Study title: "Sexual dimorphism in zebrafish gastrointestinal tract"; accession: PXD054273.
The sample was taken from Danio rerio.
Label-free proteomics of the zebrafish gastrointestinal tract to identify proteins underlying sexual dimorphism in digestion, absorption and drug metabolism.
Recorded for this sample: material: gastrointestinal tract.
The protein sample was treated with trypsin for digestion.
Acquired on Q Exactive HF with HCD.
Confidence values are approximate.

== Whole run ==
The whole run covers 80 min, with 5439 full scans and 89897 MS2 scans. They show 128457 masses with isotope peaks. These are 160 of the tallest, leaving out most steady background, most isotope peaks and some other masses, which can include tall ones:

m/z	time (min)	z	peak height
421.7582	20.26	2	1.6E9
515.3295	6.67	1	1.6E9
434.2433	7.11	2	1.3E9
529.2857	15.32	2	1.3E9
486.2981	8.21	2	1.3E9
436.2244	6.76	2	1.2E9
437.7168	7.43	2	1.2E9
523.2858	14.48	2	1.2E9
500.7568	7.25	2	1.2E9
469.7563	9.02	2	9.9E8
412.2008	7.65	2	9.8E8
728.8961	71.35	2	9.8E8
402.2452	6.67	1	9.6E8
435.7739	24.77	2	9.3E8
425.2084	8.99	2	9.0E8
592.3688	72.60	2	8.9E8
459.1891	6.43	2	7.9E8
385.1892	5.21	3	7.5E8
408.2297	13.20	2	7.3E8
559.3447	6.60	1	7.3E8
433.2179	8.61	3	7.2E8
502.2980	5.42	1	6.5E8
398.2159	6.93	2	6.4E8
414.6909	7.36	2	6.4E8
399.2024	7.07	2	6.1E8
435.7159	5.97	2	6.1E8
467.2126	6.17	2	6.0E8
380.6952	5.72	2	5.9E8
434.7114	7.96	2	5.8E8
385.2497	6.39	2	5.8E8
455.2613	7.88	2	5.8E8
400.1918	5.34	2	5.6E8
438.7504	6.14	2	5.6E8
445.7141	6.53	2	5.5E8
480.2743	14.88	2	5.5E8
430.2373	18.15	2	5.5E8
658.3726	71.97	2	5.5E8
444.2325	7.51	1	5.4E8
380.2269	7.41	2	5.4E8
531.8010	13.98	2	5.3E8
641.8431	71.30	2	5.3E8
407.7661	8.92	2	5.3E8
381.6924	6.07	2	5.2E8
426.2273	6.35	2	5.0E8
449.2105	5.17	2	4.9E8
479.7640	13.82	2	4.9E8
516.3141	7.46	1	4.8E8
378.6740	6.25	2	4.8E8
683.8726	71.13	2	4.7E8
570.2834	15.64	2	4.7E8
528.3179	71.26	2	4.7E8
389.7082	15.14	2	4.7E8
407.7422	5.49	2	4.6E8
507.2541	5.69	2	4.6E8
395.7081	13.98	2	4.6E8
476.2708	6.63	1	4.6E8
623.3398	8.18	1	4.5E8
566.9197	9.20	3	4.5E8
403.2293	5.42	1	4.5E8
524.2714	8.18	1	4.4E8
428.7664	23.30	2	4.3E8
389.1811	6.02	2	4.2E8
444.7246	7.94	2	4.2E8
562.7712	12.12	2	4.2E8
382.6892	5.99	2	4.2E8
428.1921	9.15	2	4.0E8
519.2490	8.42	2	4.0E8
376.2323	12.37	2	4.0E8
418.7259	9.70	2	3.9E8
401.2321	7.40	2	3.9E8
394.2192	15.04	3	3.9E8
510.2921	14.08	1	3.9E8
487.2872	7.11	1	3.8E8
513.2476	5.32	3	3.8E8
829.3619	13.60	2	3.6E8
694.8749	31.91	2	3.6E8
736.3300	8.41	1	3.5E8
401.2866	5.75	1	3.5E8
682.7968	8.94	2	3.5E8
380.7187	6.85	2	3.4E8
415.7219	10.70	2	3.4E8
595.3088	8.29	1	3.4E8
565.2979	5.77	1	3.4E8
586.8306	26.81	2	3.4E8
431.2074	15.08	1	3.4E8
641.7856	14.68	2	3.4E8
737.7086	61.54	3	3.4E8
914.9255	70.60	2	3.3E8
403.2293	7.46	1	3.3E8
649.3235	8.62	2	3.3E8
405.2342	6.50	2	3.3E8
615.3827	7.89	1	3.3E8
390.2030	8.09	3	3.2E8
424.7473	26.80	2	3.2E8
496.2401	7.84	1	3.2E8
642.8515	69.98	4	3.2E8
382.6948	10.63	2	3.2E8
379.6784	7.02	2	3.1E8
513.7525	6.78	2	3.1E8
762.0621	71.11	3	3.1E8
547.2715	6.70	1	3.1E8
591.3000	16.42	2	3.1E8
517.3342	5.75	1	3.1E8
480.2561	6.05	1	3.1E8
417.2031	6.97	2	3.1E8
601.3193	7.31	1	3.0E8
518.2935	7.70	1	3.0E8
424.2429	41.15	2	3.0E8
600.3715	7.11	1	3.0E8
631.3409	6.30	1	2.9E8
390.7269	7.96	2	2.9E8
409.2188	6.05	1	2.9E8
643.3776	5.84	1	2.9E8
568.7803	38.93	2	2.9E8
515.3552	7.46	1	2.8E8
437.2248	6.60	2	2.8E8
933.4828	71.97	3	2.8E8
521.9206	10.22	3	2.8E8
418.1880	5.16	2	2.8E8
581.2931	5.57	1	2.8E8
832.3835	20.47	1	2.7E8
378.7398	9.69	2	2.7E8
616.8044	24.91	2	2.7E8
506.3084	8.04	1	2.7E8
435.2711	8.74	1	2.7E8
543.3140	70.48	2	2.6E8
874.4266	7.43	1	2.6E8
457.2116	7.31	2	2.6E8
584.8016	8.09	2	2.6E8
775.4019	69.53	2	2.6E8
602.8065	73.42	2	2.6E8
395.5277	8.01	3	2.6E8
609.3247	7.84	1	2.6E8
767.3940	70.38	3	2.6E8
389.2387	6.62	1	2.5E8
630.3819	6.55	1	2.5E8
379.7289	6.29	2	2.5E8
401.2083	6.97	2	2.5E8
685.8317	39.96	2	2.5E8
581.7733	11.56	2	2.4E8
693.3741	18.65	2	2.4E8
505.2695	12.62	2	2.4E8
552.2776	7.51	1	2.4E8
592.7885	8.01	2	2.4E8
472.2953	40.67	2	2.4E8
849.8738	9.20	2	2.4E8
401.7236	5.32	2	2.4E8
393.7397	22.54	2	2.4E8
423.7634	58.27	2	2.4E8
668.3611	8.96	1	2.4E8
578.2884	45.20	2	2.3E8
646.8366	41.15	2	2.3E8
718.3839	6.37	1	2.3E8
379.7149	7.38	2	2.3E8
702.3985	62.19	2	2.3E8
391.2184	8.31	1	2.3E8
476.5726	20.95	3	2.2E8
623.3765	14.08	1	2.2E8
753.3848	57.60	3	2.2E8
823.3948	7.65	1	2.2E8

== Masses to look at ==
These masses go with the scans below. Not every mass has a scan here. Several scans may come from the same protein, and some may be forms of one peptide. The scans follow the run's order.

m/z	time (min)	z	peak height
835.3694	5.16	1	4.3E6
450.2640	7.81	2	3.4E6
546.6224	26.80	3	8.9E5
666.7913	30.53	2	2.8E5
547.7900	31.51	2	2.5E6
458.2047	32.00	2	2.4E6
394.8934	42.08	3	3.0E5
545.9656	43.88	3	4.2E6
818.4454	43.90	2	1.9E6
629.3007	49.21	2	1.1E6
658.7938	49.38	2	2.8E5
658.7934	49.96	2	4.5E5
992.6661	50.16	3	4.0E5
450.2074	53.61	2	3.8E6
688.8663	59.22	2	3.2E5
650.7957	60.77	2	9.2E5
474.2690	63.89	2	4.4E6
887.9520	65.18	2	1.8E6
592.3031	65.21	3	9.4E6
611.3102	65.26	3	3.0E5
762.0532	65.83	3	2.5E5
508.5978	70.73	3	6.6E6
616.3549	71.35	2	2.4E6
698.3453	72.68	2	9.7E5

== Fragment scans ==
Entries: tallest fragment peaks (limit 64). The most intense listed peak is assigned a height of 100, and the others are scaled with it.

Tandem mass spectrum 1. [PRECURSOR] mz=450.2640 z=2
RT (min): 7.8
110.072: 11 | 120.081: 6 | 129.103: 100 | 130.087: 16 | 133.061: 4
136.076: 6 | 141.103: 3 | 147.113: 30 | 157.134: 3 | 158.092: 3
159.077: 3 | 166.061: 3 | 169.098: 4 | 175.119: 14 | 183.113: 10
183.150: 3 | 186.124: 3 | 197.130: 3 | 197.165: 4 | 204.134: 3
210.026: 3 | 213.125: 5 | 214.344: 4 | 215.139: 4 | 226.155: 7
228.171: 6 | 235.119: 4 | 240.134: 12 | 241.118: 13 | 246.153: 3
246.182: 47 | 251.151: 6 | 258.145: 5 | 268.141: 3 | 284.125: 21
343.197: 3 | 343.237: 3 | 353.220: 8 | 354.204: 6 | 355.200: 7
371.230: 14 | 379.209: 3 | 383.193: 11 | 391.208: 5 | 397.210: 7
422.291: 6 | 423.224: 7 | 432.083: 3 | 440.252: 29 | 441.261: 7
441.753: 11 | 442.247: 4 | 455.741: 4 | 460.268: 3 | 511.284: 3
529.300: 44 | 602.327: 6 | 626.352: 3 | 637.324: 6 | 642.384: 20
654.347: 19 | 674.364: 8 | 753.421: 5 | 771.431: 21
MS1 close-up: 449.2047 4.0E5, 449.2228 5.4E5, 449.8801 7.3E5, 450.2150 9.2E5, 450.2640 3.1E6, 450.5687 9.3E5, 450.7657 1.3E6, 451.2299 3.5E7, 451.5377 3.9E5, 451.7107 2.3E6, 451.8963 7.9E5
Interpreted peaks: 147.113 [y1 +K]; 246.182 [y2 +V]; 529.300 [y5 +PAD]; 642.384 [y6 +I]; 771.431 [y7 +E]; 258.145 [b2 +KE]; 371.230 [b3 +I]; 654.347 [b6 +PAD]; 753.421 [b7 +V]; 129.103 [y1-H2O]; 130.087 [y1-NH3]; 228.171 [y2-H2O]; 343.197 [y3-H2O]; 511.284 [y5-H2O]; 240.134 [b2-H2O]; 241.118 [b2-NH3]; 353.220 [b3-H2O]; 354.204 [b3-NH3]; 637.324 [b6-NH3]; 343.237 [a3]; 626.352 [a6]; 441.261 [parent-H2O²⁺]; 441.753 [parent-NH3²⁺]; 141.103 [PA-CO internal]; 169.098 [PA internal]; 284.125 [PAD internal]; 383.193 [PADV internal]; 397.210 [IPAD internal]
Proposed peptide: KEIPADVK
P(correct): 99%
Next best: nothing close
From: Lactoylglutathione lyase (glo1, Q6P696)

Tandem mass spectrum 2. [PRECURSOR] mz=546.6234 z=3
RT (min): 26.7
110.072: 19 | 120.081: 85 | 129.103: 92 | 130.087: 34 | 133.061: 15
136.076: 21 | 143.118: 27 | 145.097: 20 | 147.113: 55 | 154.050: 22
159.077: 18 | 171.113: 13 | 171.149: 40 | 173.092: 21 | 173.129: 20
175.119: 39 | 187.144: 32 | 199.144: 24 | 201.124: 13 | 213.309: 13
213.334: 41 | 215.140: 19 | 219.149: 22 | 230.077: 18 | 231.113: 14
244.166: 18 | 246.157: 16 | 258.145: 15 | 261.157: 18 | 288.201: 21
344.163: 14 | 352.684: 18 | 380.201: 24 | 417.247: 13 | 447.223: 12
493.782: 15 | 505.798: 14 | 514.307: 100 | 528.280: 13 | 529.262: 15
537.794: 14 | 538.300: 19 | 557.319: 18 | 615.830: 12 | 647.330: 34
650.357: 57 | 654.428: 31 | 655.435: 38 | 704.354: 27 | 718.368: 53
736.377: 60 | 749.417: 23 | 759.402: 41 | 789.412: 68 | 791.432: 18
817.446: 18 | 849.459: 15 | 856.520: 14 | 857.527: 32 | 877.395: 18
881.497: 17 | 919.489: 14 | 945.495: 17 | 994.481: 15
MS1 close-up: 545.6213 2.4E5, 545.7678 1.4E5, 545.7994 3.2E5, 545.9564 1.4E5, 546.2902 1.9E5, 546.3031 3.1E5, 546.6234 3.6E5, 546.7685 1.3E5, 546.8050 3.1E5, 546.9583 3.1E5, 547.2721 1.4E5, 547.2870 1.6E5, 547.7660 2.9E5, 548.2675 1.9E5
Interpreted peaks: 175.119 [y1 +R]; 246.157 [y2 +A]; 647.330 [y5 +C[Carbamidomethyl]QI]; 718.368 [y6 +A]; 789.412 [y7 +A]; 736.377 [b9]; 849.459 [b10 +I]; 110.072 [imm H]
Proposed peptide: IHGASGGVGIAAC[Carbamidomethyl]QIAR
P(correct): 90%
Next best: nothing close
From: Crystallin, zeta (quinone reductase) (cryz, A5PN39)

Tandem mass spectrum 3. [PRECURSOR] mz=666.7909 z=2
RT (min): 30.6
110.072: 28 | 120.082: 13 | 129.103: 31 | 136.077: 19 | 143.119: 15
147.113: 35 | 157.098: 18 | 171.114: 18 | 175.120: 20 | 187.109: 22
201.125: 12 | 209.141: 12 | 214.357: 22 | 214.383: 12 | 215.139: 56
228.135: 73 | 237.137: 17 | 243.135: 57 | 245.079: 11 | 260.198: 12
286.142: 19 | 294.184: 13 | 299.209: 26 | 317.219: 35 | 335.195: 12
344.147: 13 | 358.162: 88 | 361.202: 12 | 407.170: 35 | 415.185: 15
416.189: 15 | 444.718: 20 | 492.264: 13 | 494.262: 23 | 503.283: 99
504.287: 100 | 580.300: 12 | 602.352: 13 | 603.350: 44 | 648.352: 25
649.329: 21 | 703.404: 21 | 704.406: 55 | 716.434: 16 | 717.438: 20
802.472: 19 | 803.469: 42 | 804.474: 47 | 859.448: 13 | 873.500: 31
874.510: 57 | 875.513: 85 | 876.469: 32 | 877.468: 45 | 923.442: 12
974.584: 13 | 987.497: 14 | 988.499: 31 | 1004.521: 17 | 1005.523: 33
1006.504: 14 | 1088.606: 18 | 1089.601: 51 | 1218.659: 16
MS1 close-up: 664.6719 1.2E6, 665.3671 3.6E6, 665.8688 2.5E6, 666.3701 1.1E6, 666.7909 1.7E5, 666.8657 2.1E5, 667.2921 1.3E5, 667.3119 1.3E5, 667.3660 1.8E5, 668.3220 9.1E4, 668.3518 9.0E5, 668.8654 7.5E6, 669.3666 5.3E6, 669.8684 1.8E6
Interpreted peaks: 175.120 [y1 +R]; 648.352 [y5]; 923.442 [y7 +M[Oxidation]Q]; 859.448 [y7-CH4SO]; 120.082 [imm F]
Proposed peptide: DFM[Oxidation]M[Oxidation]QQTMLR
P(correct): 90%
Next best: nothing close
From: Lactoylglutathione lyase (glo1, Q6P696)

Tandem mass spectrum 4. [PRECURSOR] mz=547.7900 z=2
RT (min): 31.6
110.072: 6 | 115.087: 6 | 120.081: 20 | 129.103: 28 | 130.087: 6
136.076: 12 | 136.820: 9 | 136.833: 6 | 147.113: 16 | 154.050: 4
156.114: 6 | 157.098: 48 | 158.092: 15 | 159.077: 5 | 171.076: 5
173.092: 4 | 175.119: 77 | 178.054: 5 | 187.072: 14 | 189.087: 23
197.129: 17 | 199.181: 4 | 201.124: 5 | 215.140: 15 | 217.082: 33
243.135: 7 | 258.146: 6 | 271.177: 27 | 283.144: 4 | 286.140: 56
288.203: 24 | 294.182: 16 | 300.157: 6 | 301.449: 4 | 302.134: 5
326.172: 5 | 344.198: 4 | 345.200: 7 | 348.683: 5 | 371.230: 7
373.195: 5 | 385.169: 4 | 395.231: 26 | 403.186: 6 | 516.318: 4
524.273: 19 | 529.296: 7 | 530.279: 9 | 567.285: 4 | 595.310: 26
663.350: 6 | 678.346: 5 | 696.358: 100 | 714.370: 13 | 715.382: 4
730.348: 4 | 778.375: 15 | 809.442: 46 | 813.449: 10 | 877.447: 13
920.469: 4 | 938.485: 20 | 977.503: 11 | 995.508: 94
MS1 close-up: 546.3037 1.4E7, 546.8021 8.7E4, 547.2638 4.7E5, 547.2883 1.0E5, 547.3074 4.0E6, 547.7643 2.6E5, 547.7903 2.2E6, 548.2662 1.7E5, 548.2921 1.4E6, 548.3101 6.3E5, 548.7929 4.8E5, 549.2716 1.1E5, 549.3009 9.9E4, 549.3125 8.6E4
Interpreted peaks: 147.113 [y1 +K]; 294.182 [y2 +F]; 395.231 [y3 +T]; 524.273 [y4 +E]; 595.310 [y5 +A]; 696.358 [y6 +T]; 348.683 [y6²⁺]; 809.442 [y7 +I]; 938.485 [y8 +E]; 995.508 [y9 +G]; 157.098 [b2 +VG]; 286.140 [b3 +E]; 130.087 [y1-NH3]; 678.346 [y6-H2O]; 920.469 [y8-H2O]; 977.503 [y9-H2O]; 129.103 [a2]; 258.146 [a3]; 159.077 [GE-CO internal]; 173.092 [TA internal]; 187.072 [GE internal]; 197.129 [IT-H2O internal]; 215.140 [IT internal]; 243.135 [EI internal]; 300.157 [GEI internal]; 302.134 [TAE internal]; 403.186 [TAET internal]; 120.081 [imm F]
Proposed peptide: VGEITAETFK
P(correct): 99%
Next best: nothing close
From: GTPase IMAP family member 8 (LOC110439949, A0A8M9QI29)

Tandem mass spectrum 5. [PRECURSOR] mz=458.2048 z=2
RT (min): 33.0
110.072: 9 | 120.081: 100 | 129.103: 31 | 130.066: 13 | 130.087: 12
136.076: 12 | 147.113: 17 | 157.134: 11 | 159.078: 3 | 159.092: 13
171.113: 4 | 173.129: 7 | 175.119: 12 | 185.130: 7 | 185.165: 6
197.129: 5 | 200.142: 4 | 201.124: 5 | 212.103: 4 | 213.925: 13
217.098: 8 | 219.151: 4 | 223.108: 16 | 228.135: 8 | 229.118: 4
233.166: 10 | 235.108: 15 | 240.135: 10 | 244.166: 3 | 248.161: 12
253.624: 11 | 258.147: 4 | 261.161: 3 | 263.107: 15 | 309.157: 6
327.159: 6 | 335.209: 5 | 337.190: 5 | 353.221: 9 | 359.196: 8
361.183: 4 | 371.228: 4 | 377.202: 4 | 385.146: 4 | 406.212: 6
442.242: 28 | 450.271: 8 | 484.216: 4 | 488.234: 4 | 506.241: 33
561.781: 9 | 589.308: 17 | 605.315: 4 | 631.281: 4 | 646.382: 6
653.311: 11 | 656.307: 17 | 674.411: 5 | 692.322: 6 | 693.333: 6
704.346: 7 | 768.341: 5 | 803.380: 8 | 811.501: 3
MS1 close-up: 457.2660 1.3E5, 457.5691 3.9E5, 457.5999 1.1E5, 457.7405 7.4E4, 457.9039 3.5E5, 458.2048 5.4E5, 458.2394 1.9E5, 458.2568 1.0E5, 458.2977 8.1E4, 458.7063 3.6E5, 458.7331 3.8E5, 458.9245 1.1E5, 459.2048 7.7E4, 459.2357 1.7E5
Interpreted peaks: 175.119 [y1 +R]; 506.241 [y4 +PSM[Oxidation]]; 253.624 [y4²⁺]; 653.311 [y5 +F]; 327.159 [y5²⁺]; 768.341 [y6 +D]; 263.107 [b2 +FD]; 442.242 [y4-CH4SO]; 488.234 [y4-H2O]; 589.308 [y5-CH4SO]; 235.108 [a2]; 120.081 [imm F]
Proposed peptide: FDFPSM[Oxidation]R
P(correct): 95%
Next best: nothing close
From: Lactoylglutathione lyase (glo1, Q6P696)

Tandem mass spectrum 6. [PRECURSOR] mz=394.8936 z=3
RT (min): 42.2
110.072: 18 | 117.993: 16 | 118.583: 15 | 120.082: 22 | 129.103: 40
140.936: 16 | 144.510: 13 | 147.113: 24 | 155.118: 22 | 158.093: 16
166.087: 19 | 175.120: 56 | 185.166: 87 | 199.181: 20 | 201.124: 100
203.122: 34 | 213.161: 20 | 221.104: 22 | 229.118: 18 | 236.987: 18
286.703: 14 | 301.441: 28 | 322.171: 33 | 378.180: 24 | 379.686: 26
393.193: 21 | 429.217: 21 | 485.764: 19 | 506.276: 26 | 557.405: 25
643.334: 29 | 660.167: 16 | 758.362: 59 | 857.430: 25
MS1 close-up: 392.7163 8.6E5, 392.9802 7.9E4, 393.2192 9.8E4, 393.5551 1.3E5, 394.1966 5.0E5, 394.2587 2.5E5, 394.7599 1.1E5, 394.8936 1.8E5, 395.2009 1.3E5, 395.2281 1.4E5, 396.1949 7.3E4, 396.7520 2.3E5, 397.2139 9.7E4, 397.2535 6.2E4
Interpreted peaks: 175.120 [y1 +R]; 393.193 [y3 +SM]; 506.276 [y4 +I]; 643.334 [y5 +H]; 322.171 [y5²⁺]; 758.362 [y6 +D]; 379.686 [y6²⁺]; 857.430 [y7 +V]; 429.217 [y7²⁺]; 485.764 [y8²⁺ +I]; 213.161 [b2 +VL]; 158.093 [y1-NH3]; 185.166 [a2]; 201.124 [IS internal]; 110.072 [imm H]
Proposed peptide: VLIVDHISMR
P(correct): 99%
Next best: nothing close
From: Syntaxin-binding protein 2 (stxbp2, Q6NUX6)

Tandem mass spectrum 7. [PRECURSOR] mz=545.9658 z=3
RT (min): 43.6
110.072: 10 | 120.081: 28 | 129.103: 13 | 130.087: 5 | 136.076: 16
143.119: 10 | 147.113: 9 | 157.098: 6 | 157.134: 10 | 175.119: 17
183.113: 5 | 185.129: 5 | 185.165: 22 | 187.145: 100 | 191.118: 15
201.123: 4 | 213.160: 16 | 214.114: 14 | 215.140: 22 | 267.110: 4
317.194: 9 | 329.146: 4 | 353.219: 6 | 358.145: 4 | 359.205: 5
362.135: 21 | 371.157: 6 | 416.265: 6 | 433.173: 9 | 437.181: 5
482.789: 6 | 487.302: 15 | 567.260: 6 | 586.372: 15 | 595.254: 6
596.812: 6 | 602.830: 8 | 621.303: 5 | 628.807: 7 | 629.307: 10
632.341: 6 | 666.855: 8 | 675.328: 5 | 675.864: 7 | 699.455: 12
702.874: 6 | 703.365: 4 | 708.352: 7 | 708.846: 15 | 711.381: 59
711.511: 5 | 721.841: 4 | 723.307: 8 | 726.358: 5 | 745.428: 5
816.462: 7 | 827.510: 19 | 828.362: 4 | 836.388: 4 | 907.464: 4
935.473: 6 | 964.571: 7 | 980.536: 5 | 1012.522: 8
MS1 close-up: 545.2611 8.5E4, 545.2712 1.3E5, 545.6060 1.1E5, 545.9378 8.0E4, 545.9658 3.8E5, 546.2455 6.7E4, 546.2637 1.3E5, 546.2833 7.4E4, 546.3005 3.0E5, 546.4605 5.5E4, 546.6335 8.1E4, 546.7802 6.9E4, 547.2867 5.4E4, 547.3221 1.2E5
Interpreted peaks: 175.119 [y1 +R]; 317.194 [y3 +AA]; 416.265 [y4 +V]; 487.302 [y5 +A]; 586.372 [y6 +V]; 699.455 [y7 +I]; 827.510 [y8 +Q]; 964.571 [y9 +H]; 482.789 [y9²⁺]; 675.864 [y12²⁺ +EQE]; 711.381 [y13²⁺ +A]; 215.140 [b2 +TL]; 602.830 [y11-NH3²⁺]; 666.855 [y12-H2O²⁺]; 702.874 [y13-NH3²⁺]; 187.145 [a2]; 157.134 [LA-CO internal]; 185.129 [LA internal]; 185.165 [IV-CO internal]; 213.160 [IV internal]; 267.110 [EH internal]; 329.146 [AEQ internal]; 110.072 [imm H]
Proposed peptide: TLAEQEHQIVAVAAR
P(correct): 99%
Next best: nothing close
From: Trans-1,2-dihydrobenzene-1,2-diol dehydrogenase (dhdh.1, Q7T379)

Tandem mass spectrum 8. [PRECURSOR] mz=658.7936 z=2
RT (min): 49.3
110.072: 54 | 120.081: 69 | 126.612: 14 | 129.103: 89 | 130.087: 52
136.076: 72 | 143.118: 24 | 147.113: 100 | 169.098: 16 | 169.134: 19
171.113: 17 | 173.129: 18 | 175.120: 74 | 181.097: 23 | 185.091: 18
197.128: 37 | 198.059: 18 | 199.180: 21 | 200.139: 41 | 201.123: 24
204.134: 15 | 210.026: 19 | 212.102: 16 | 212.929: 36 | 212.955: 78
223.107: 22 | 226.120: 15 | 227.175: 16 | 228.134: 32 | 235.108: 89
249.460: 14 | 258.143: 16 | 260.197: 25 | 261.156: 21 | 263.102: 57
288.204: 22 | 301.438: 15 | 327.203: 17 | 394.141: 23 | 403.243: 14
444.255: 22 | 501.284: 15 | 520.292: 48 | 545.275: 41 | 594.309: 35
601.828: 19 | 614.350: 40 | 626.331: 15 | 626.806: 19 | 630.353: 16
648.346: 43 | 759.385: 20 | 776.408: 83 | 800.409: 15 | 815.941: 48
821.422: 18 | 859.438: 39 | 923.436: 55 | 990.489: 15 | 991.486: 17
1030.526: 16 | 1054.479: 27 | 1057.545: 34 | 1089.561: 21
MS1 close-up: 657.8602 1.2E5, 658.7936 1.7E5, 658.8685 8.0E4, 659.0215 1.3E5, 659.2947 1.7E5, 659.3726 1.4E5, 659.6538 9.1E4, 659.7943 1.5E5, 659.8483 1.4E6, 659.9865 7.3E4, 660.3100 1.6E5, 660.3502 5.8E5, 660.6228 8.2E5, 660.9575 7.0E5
Relative to scan 3, this peptide measures about 15.99 Da lighter. The peaks in common include that scan's y1, y5 and y7.
Interpreted peaks: 175.120 [y1 +R]; 288.204 [y2 +L]; 520.292 [y4 +TM]; 648.346 [y5 +Q]; 776.408 [y6 +Q]; 923.436 [y7 +M[Oxidation]]; 1054.479 [y8 +M]; 263.102 [b2 +DF]; 394.141 [b3 +M]; 759.385 [y6-NH3]; 990.489 [y8-CH4SO]; 235.108 [a2]; 120.081 [imm F]; 991.486 [y8-CH4SO 13C]
Proposed peptide: DFMM[Oxidation]QQTMLR
P(correct): 99%
Next best: nothing close
From: Lactoylglutathione lyase (glo1, Q6P696)

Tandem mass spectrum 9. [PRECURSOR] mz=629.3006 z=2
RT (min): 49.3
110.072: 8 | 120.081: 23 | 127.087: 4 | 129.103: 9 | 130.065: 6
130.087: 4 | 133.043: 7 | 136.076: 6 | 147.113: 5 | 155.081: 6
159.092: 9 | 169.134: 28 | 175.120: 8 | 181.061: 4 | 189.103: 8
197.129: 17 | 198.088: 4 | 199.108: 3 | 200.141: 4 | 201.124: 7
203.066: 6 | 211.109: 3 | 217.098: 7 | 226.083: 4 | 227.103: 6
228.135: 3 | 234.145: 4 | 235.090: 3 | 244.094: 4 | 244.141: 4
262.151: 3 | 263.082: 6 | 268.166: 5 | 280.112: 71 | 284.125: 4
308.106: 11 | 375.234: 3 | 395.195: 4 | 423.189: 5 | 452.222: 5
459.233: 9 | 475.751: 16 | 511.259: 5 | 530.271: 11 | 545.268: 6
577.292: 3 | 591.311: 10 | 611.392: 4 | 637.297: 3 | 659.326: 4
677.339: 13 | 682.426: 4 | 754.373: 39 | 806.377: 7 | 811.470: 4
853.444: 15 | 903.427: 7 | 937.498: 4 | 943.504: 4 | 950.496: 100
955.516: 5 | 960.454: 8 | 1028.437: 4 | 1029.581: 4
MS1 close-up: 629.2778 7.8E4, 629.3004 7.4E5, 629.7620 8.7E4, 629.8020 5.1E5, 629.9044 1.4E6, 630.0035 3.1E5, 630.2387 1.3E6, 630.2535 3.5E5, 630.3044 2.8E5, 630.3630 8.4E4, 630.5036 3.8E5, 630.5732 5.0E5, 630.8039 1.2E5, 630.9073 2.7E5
Interpreted peaks: 175.120 [y1 +R]; 262.151 [y2 +S]; 375.234 [y3 +I]; 591.311 [y5 +SE]; 754.373 [y6 +Y]; 853.444 [y7 +V]; 950.496 [y8 +P]; 475.751 [y8²⁺]; 308.106 [b2 +C[Carbamidomethyl]F]; 244.141 [y2-H2O]; 133.043 [a1]; 280.112 [a2]; 169.134 [PV-CO internal]; 197.129 [PV internal]; 201.124 [IS internal]; 120.081 [imm F]; 136.076 [imm Y]
Proposed peptide: C[Carbamidomethyl]FPVYSEISR
P(correct): 99%
Next best: nothing close
From: Trans-1,2-dihydrobenzene-1,2-diol dehydrogenase (dhdh.1, Q7T379)

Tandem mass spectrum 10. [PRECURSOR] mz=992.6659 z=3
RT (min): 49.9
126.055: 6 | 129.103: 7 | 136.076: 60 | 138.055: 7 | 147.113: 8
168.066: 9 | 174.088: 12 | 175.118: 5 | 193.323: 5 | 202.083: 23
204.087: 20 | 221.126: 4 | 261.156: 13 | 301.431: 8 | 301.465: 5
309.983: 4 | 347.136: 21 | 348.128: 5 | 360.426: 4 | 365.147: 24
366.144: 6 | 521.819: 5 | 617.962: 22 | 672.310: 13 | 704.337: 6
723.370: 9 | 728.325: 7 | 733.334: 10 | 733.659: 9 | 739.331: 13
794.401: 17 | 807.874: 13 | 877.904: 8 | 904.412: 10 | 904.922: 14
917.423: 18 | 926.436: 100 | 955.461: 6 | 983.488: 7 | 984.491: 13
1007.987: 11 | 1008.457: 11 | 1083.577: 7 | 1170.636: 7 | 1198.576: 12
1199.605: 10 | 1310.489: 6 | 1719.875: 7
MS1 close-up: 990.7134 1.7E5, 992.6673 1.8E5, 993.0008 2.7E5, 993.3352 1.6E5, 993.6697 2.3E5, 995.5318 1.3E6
Interpreted peaks: no assignments
Proposed peptide: unidentified

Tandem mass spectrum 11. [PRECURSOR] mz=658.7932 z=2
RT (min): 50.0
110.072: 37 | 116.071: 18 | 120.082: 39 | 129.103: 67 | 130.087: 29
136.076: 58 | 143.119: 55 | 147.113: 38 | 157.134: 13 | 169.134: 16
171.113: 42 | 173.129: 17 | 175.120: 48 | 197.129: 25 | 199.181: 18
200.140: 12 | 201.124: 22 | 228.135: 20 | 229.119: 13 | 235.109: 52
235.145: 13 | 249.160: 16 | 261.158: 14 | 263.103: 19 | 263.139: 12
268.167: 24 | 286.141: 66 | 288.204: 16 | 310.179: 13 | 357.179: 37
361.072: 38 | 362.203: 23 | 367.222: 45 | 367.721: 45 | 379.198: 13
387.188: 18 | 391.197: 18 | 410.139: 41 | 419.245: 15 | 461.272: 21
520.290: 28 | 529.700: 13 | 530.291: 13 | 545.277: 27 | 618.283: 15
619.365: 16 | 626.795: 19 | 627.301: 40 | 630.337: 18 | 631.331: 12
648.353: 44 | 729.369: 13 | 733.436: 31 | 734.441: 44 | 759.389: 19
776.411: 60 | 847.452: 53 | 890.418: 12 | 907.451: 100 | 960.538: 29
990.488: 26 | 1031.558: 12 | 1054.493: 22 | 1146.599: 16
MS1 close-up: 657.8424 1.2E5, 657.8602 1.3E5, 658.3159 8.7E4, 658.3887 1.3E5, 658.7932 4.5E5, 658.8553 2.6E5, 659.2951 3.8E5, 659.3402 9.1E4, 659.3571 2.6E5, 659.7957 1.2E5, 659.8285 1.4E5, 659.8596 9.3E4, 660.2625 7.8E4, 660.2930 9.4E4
The same precursor as scan 8. A modification may sit on another residue here, which would move the fragments between the two sites. The peaks in common include that scan's b2, y1, y2, y4, y5, y6 and y8.
Interpreted peaks: 175.120 [y1 +R]; 288.204 [y2 +L]; 419.245 [y3 +M]; 520.290 [y4 +T]; 648.353 [y5 +Q]; 776.411 [y6 +Q]; 907.451 [y7 +M]; 1054.493 [y8 +M[Oxidation]]; 263.103 [b2 +DF]; 410.139 [b3 +M[Oxidation]]; 630.337 [y5-H2O]; 631.331 [y5-NH3]; 759.389 [y6-NH3]; 890.418 [y7-NH3]; 990.488 [y8-CH4SO]; 235.109 [a2]; 626.795 [parent-CH4SO²⁺]; 120.082 [imm F]
Proposed peptide: DFM[Oxidation]MQQTMLR
P(correct): 99%
Next best: nothing close
From: Lactoylglutathione lyase (glo1, Q6P696)

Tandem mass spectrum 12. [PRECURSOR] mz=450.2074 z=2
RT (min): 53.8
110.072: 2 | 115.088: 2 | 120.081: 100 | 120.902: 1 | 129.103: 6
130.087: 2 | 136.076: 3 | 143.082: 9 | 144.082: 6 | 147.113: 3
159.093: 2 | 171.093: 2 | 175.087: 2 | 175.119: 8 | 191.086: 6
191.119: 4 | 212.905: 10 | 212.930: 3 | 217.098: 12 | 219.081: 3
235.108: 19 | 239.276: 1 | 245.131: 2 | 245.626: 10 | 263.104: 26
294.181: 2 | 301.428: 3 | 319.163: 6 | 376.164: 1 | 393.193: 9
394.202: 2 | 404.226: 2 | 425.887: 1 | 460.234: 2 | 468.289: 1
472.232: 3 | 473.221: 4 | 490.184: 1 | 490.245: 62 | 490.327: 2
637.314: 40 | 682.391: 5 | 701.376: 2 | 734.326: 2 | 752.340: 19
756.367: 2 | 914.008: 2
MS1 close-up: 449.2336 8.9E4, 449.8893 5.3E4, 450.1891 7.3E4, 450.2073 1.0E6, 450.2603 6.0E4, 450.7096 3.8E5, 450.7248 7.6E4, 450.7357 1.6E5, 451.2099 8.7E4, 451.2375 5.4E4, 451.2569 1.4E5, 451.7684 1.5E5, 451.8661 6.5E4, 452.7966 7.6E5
Compared with scan 5, the neutral mass is about 15.99 Da lighter. Recurring here: scan 5's b2 and y1. Shifted by that mass, divided by the ion's charge: scan 5's y4 to 490.245, y4²⁺ to 245.626, y5 to 637.314, y5²⁺ to 319.163, y6 to 752.340.
Interpreted peaks: 175.119 [y1 +R]; 393.193 [y3 +SM]; 490.245 [y4 +P]; 245.626 [y4²⁺]; 637.314 [y5 +F]; 319.163 [y5²⁺]; 752.340 [y6 +D]; 263.104 [b2 +FD]; 376.164 [y3-NH3]; 472.232 [y4-H2O]; 473.221 [y4-NH3]; 734.326 [y6-H2O]; 235.108 [a2]; 191.086 [SM-CO internal]; 219.081 [SM internal]; 245.131 [FP internal]; 120.081 [imm F]
Proposed peptide: FDFPSMR
P(correct): 98%
Next best: nothing close
From: Lactoylglutathione lyase (glo1, Q6P696)

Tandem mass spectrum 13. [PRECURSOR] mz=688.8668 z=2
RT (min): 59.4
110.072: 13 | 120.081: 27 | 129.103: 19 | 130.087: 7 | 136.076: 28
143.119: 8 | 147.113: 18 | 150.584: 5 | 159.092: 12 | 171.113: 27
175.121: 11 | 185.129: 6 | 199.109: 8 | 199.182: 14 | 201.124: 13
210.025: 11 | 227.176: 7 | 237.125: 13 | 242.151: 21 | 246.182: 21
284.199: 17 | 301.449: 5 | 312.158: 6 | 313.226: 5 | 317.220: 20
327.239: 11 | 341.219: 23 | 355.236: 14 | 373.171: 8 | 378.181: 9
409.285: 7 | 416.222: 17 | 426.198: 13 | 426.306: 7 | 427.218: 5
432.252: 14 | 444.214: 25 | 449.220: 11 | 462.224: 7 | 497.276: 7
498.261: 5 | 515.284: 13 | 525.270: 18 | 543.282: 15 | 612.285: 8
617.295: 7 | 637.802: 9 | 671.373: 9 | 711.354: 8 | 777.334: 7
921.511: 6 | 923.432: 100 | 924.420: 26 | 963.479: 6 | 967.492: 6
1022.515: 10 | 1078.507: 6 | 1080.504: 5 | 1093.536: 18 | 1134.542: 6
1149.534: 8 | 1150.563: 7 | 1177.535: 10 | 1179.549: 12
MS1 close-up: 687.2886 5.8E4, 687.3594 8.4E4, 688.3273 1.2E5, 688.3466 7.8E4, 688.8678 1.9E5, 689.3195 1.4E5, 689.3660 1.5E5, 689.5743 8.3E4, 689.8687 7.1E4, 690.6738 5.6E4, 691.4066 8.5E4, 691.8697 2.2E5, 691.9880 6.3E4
Interpreted peaks: 147.113 [y1 +K]; 378.181 [y3 +AC[Carbamidomethyl]]; 449.220 [y4 +A]; 612.285 [y5 +Y]; 711.354 [y6 +V]; 923.432 [y8 +PD]; 462.224 [y8²⁺]; 1022.515 [y9 +V]; 1093.536 [y10 +A]; 171.113 [b2 +IG]; 284.199 [b3 +I]; 355.236 [b4 +A]; 129.103 [y1-H2O]; 130.087 [y1-NH3]; 143.119 [a2]; 327.239 [a4]; 242.151 [GIA internal]; 312.158 [VPD internal]; 341.219 [GIAV internal]; 617.295 [PDVYAA internal]; 136.076 [imm Y]
Proposed peptide: IGIAVPDVYAAC[Carbamidomethyl]K
P(correct): 99%
Next best: nothing close
From: Lactoylglutathione lyase (glo1, Q6P696)

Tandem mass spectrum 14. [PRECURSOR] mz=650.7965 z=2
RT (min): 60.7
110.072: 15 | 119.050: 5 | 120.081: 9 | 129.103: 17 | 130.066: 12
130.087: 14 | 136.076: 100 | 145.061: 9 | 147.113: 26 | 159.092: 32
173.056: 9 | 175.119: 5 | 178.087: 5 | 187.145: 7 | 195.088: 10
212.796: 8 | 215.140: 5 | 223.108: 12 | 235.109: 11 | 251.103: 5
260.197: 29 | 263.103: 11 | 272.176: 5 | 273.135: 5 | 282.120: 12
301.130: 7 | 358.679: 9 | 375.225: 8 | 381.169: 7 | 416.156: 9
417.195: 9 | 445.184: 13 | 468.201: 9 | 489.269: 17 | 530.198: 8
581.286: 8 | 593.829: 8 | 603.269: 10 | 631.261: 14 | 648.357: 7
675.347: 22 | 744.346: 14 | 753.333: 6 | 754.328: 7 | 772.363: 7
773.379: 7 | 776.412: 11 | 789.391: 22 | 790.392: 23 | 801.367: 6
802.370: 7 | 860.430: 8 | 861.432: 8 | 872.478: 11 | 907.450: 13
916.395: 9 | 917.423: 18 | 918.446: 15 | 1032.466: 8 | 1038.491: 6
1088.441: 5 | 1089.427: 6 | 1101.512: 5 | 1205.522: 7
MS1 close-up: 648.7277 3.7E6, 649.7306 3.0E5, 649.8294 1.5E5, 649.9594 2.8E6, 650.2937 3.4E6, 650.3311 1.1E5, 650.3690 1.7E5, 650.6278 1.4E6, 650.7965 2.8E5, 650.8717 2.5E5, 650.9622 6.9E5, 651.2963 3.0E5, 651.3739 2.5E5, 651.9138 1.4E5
Compared with scan 11, this peptide measures about 15.99 Da lighter. Recurring here: that scan's b2, y1, y5, y6 and y7. Shifted by that mass: scan 11's y8 to 1038.491.
Interpreted peaks: 175.119 [y1 +R]; 648.357 [y5]; 776.412 [y6 +Q]; 907.450 [y7 +M]; 1038.491 [y8 +M]; 263.103 [b2 +DF]; 235.109 [a2]; 120.081 [imm F]
Proposed peptide: DFMMQQTMLR
P(correct): 90%
Next best: nothing close
From: Lactoylglutathione lyase (glo1, Q6P696)

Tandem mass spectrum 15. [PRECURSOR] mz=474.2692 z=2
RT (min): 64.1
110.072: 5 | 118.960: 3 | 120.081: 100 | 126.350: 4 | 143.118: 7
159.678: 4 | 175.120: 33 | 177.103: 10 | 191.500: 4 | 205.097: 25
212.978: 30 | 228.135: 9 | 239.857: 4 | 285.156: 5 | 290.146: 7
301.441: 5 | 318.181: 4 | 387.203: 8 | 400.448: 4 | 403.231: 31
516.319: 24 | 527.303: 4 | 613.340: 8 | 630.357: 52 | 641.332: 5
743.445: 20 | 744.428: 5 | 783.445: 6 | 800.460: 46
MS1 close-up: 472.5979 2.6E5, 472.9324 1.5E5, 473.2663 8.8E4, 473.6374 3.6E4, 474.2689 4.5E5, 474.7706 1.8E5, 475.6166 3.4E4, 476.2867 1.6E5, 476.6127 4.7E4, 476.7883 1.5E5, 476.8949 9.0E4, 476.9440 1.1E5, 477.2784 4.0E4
Interpreted peaks: 175.120 [y1 +R]; 290.146 [y2 +D]; 403.231 [y3 +L]; 516.319 [y4 +L]; 630.357 [y5 +N]; 743.445 [y6 +L]; 800.460 [y7 +G]; 205.097 [b2 +FG]; 318.181 [b3 +L]; 613.340 [y5-NH3]; 783.445 [y7-NH3]; 527.303 [b5-H2O]; 177.103 [a2]; 228.135 [LN internal]; 285.156 [GLN internal]; 120.081 [imm F]
Proposed peptide: FGLNLLDR
P(correct): 99%
Next best: nothing close
From: Trans-1,2-dihydrobenzene-1,2-diol dehydrogenase (dhdh.1, Q7T379)

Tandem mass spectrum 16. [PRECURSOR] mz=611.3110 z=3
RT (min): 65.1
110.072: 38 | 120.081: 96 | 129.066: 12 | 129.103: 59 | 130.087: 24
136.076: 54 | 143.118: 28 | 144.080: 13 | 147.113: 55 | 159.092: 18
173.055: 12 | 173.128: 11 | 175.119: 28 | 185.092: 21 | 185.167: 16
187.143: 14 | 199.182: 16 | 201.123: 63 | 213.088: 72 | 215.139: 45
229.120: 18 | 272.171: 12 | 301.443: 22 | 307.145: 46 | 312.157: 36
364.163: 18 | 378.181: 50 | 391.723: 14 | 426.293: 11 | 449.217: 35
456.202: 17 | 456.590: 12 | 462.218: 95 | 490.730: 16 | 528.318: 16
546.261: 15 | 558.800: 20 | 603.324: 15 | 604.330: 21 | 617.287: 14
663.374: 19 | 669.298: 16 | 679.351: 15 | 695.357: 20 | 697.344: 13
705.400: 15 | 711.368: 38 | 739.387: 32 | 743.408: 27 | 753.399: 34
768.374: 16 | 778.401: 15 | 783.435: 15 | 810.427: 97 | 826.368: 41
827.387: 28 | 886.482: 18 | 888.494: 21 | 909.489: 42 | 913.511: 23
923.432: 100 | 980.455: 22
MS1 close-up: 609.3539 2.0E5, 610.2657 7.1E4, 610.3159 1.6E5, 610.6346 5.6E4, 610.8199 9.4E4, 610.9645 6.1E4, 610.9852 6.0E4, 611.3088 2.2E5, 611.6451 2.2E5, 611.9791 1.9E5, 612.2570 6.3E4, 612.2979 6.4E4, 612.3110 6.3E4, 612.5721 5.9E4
Against scan 13, the neutral mass is about 455.19 Da heavier. Recurring here: scan 13's y1, y3, y4, y8 and y8²⁺. Moved by the same mass: that scan's b3 to 739.387 (b7 here), b4 to 810.427 (b8 here).
Interpreted peaks: 147.113 [y1 +K]; 307.145 [y2 +C[Carbamidomethyl]]; 378.181 [y3 +A]; 449.217 [y4 +A]; 826.368 [y7 +DVY]; 923.432 [y8 +P]; 462.218 [y8²⁺]; 456.202 [b4]; 739.387 [b7 +IGI]; 810.427 [b8 +A]; 909.489 [b9 +V]; 129.103 [y1-H2O]; 130.087 [y1-NH3]; 185.092 [PD-CO internal]; 213.088 [PD internal]; 312.157 [VPD internal]; 110.072 [imm H]; 120.081 [imm F]; 136.076 [imm Y]
Proposed peptide: GFGH[Carbamidomethyl]IGIAVPDVYAAC[Carbamidomethyl]K
P(correct): 65%
Next best: [Carbamidomethyl]-GFGHIGIAVPDVYAAC[Carbamidomethyl]K (10%)
From: Lactoylglutathione lyase (glo1, Q6P696), if the peptide is right

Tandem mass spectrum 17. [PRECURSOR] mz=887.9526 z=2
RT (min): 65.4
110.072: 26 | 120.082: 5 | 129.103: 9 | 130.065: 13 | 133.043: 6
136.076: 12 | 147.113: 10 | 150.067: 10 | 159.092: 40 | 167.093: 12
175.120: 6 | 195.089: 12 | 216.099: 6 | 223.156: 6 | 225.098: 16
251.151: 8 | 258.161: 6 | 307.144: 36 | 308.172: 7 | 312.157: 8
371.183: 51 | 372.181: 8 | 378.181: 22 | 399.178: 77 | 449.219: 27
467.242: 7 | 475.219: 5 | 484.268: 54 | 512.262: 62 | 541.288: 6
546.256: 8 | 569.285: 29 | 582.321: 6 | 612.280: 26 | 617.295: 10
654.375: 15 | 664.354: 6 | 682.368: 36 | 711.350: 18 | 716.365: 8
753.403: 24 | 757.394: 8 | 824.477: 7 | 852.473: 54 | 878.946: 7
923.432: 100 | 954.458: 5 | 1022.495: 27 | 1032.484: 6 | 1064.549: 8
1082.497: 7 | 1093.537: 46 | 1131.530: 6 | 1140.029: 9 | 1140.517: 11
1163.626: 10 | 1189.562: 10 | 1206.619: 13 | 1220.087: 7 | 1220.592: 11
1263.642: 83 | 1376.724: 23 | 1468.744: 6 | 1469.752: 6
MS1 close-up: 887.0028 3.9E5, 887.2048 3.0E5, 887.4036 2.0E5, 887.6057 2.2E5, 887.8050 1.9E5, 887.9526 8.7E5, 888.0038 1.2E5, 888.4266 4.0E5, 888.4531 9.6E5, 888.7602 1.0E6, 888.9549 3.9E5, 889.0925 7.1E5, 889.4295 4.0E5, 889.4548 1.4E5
Against scan 13, this peptide measures about 398.17 Da heavier. Recurring here: that scan's y1, y3, y4, y5, y6, y8, y9 and y10. Shifted by that mass: that scan's b2 to 569.285 (b6 here), b3 to 682.368 (b7 here), b4 to 753.403 (b8 here).
Interpreted peaks: 147.113 [y1 +K]; 307.144 [y2 +C[Carbamidomethyl]]; 378.181 [y3 +A]; 449.219 [y4 +A]; 612.280 [y5 +Y]; 711.350 [y6 +V]; 923.432 [y8 +PD]; 1022.495 [y9 +V]; 1093.537 [y10 +A]; 1206.619 [y11 +I]; 1263.642 [y12 +G]; 1376.724 [y13 +I]; 757.394 [y14²⁺ +H]; 399.178 [b4]; 512.262 [b5 +I]; 569.285 [b6 +G]; 682.368 [b7 +I]; 753.403 [b8 +A]; 852.473 [b9 +V]; 1064.549 [b11 +PD]; 1163.626 [b12 +V]; 582.321 [b12²⁺]; 129.103 [y1-H2O]; 664.354 [b7-H2O]; 371.183 [a4]; 484.268 [a5]; 541.288 [a6]; 654.375 [a7]; 824.477 [a9]; 878.946 [parent-H2O²⁺]; 167.093 [GH-CO internal]; 195.089 [GH internal]; 223.156 [HI-CO internal]; 251.151 [HI internal]; 308.172 [GHI internal]; 312.157 [VPD internal]; 475.219 [PDVY internal]; 546.256 [PDVYA internal]; 617.295 [PDVYAA internal]; 110.072 [imm H]; 120.082 [imm F]; 133.043 [imm C(cam)]; 136.076 [imm Y]
Proposed peptide: GFGHIGIAVPDVYAAC[Carbamidomethyl]K
P(correct): 99%
Next best: nothing close
From: Lactoylglutathione lyase (glo1, Q6P696)

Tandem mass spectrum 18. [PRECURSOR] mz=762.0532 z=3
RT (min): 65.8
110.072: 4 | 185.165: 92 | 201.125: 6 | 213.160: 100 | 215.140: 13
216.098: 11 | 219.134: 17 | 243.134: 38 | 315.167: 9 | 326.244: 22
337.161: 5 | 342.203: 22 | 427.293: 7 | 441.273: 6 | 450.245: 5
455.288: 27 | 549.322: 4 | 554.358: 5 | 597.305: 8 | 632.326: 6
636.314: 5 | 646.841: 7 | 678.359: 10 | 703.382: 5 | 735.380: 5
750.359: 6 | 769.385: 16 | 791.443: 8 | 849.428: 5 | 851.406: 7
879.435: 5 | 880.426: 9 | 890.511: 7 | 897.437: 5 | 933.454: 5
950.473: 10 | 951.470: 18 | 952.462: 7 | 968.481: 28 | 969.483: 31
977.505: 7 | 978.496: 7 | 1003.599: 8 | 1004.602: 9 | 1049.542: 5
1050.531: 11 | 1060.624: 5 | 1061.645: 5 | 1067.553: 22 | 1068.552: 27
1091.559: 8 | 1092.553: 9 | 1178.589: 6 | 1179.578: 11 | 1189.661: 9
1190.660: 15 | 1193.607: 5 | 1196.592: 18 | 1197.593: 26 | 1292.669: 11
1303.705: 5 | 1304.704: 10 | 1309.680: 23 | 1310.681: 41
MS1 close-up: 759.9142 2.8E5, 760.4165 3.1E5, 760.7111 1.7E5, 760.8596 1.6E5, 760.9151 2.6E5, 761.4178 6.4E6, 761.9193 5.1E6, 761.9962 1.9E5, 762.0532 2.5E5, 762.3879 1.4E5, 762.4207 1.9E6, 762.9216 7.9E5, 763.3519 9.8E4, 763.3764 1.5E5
Interpreted peaks: 1092.553 [y21²⁺]; 636.314 [b6]; 977.505 [b9 +DII]; 1091.559 [b10 +N]; 1178.589 [b11 +S]; 1067.553 [b21²⁺]; 880.426 [y17-NH3²⁺]; 110.072 [imm H]
Proposed peptide: VAQAHEDIINSPGASGKMILTM at M+1
P(correct): 65%
Next best: nothing close
From: Crystallin, zeta (quinone reductase) (cryz, A5PN39), if the peptide is right

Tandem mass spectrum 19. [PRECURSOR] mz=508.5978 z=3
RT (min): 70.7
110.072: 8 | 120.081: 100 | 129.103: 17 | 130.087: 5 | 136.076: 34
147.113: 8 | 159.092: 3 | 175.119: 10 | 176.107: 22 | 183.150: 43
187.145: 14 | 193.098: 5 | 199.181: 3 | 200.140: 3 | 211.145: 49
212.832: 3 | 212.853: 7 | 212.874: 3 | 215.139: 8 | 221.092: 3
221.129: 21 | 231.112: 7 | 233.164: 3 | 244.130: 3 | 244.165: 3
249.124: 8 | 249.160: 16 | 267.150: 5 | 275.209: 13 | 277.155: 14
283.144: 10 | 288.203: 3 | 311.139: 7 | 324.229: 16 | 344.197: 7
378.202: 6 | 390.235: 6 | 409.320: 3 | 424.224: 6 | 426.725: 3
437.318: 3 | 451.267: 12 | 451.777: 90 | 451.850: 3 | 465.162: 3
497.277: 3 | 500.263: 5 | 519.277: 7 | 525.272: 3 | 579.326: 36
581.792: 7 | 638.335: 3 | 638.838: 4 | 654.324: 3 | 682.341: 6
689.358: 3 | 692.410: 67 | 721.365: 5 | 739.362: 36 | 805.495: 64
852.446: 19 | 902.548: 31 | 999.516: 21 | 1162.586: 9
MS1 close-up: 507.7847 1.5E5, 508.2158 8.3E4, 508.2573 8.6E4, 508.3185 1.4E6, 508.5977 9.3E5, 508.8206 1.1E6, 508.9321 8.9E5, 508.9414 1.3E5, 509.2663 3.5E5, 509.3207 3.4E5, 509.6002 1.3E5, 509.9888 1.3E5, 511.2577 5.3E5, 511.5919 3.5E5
Interpreted peaks: 147.113 [y1 +K]; 275.209 [y2 +K]; 390.235 [y3 +D]; 519.277 [y4 +E]; 682.341 [y5 +Y]; 739.362 [y6 +G]; 852.446 [y7 +L]; 426.725 [y7²⁺]; 999.516 [y8 +F]; 500.263 [y8²⁺]; 1162.586 [y9 +Y]; 581.792 [y9²⁺]; 638.335 [y10²⁺ +L]; 249.124 [b2 +FT]; 525.272 [b4 +LY]; 129.103 [y1-H2O]; 130.087 [y1-NH3]; 231.112 [b2-H2O]; 344.197 [b3-H2O]; 654.324 [b5-H2O]; 221.129 [a2]; 497.277 [a4]; 378.202 [TLY internal]; 424.224 [LYF internal]; 465.162 [GYED internal]; 120.081 [imm F]; 136.076 [imm Y]; 638.838 [y10²⁺ 13C]
Proposed peptide: FTLYFLGYEDKK
P(correct): 99%
Next best: nothing close
From: Lactoylglutathione lyase (glo1, Q6P696)
Probable co-eluting peptide: LPLLQYLR, charge 2, m/z 508.32; its peaks: 175.119 [y1]; 211.145 [b2]; 288.203 [y2]; 324.229 [b3]; 451.267 [y3]; 579.326 [y4]; 692.410 [y5]; 805.495 [y6]; 902.548 [y7]

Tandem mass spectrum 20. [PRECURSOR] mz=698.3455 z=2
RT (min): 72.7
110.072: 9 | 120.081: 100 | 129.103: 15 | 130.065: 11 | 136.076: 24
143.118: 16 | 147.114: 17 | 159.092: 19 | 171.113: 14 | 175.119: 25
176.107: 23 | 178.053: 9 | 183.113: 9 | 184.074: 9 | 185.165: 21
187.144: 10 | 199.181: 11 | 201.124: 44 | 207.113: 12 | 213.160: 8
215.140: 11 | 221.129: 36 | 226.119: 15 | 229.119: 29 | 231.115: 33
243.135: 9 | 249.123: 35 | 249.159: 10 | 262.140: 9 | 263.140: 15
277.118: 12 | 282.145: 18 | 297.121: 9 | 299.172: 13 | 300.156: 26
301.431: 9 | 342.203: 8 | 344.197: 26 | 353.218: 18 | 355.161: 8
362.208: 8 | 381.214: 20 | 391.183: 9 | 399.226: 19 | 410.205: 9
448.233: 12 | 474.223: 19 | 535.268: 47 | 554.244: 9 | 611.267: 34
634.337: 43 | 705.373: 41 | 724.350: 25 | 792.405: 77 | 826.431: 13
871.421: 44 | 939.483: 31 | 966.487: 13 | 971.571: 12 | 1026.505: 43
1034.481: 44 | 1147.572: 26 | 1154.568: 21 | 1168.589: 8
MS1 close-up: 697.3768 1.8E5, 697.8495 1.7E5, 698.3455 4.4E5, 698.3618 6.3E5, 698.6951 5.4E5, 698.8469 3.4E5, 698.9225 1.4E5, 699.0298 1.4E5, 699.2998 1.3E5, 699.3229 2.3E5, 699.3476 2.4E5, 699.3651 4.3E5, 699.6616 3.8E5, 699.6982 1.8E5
Against scan 19, the neutral mass is about 128.10 Da lighter. The peaks in common include that scan's b2 and y1. Moved by the same mass: that scan's y3 to 262.140 (y2 here), y4 to 391.183 (y3 here), y5 to 554.244 (y4 here), y6 to 611.267 (y5 here), y7 to 724.350 (y6 here).
Interpreted peaks: 147.114 [y1 +K]; 262.140 [y2 +D]; 391.183 [y3 +E]; 554.244 [y4 +Y]; 611.267 [y5 +G]; 724.350 [y6 +L]; 871.421 [y7 +F]; 1034.481 [y8 +Y]; 1147.572 [y9 +L]; 249.123 [b2 +FT]; 362.208 [b3 +L]; 129.103 [y1-H2O]; 231.115 [b2-H2O]; 344.197 [b3-H2O]; 221.129 [a2]; 120.081 [imm F]; 136.076 [imm Y]
Proposed peptide: FTLYFLGYEDK
P(correct): 99%
Next best: nothing close
From: Lactoylglutathione lyase (glo1, Q6P696)
Probable co-eluting peptide: EVAVIEQGLQSFSAVSC[Carbamidomethyl]IR, charge 3, m/z 698.36; its peaks: 175.119 [y1]; 229.119 [b2]; 300.156 [b3]; 399.226 [b4]; 448.233 [y3]; 535.268 [y4]; 634.337 [y5]; 705.373 [y6]; 792.405 [y7]; 826.431 [b8]; 1026.505 [y9]; 1154.568 [y10]

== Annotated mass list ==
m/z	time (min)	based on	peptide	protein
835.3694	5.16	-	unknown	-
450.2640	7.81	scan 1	KEIPADVK	glo1
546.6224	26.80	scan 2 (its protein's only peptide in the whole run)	IHGASGGVGIAAC[Carbamidomethyl]QIAR	cryz (rests on one peptide)
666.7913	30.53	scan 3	DFM[Oxidation]M[Oxidation]QQTMLR	glo1
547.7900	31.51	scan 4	VGEITAETFK	GTPase IMAP family member 8 (A0A8M9QI29)
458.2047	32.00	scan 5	FDFPSM[Oxidation]R	glo1
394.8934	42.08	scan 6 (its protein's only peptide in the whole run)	VLIVDHISMR	stxbp2 (rests on one peptide)
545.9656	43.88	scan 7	TLAEQEHQIVAVAAR	dhdh.1
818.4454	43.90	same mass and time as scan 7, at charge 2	TLAEQEHQIVAVAAR	dhdh.1
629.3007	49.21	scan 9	C[Carbamidomethyl]FPVYSEISR	dhdh.1
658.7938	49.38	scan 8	DFMM[Oxidation]QQTMLR	glo1
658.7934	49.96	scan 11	DFM[Oxidation]MQQTMLR	glo1
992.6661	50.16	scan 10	unknown	-
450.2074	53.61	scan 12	FDFPSMR	glo1
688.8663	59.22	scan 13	IGIAVPDVYAAC[Carbamidomethyl]K	glo1
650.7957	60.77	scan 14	DFMMQQTMLR	glo1
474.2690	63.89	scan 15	FGLNLLDR	dhdh.1
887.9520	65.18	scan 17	GFGHIGIAVPDVYAAC[Carbamidomethyl]K	glo1
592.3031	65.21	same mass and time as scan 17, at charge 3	GFGHIGIAVPDVYAAC[Carbamidomethyl]K	glo1
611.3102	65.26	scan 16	GFGH[Carbamidomethyl]IGIAVPDVYAAC[Carbamidomethyl]K (uncertain)	glo1, if the peptide is right
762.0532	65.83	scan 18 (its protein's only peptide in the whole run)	VAQAHEDIINSPGASGKMILTM at M+1 (uncertain)	cryz, if the peptide is right (rests on one peptide)
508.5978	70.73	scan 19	FTLYFLGYEDKK	glo1
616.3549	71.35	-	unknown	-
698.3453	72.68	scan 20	FTLYFLGYEDK	glo1

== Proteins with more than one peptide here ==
- Scans 1, 3, 5, 8, 11, 12, 13, 14, 17, 19 and 20: 7 peptides of Lactoylglutathione lyase (glo1, Q6P696). These scans cover residues 24-33, 56-81 and 119-135 of its 180 residues. Scan 16 may belong here too.
- Scans 7, 9 and 15: 3 peptides of Trans-1,2-dihydrobenzene-1,2-diol dehydrogenase (dhdh.1, Q7T379). These scans cover residues 23-37, 128-137 and 154-161 of its 334 residues.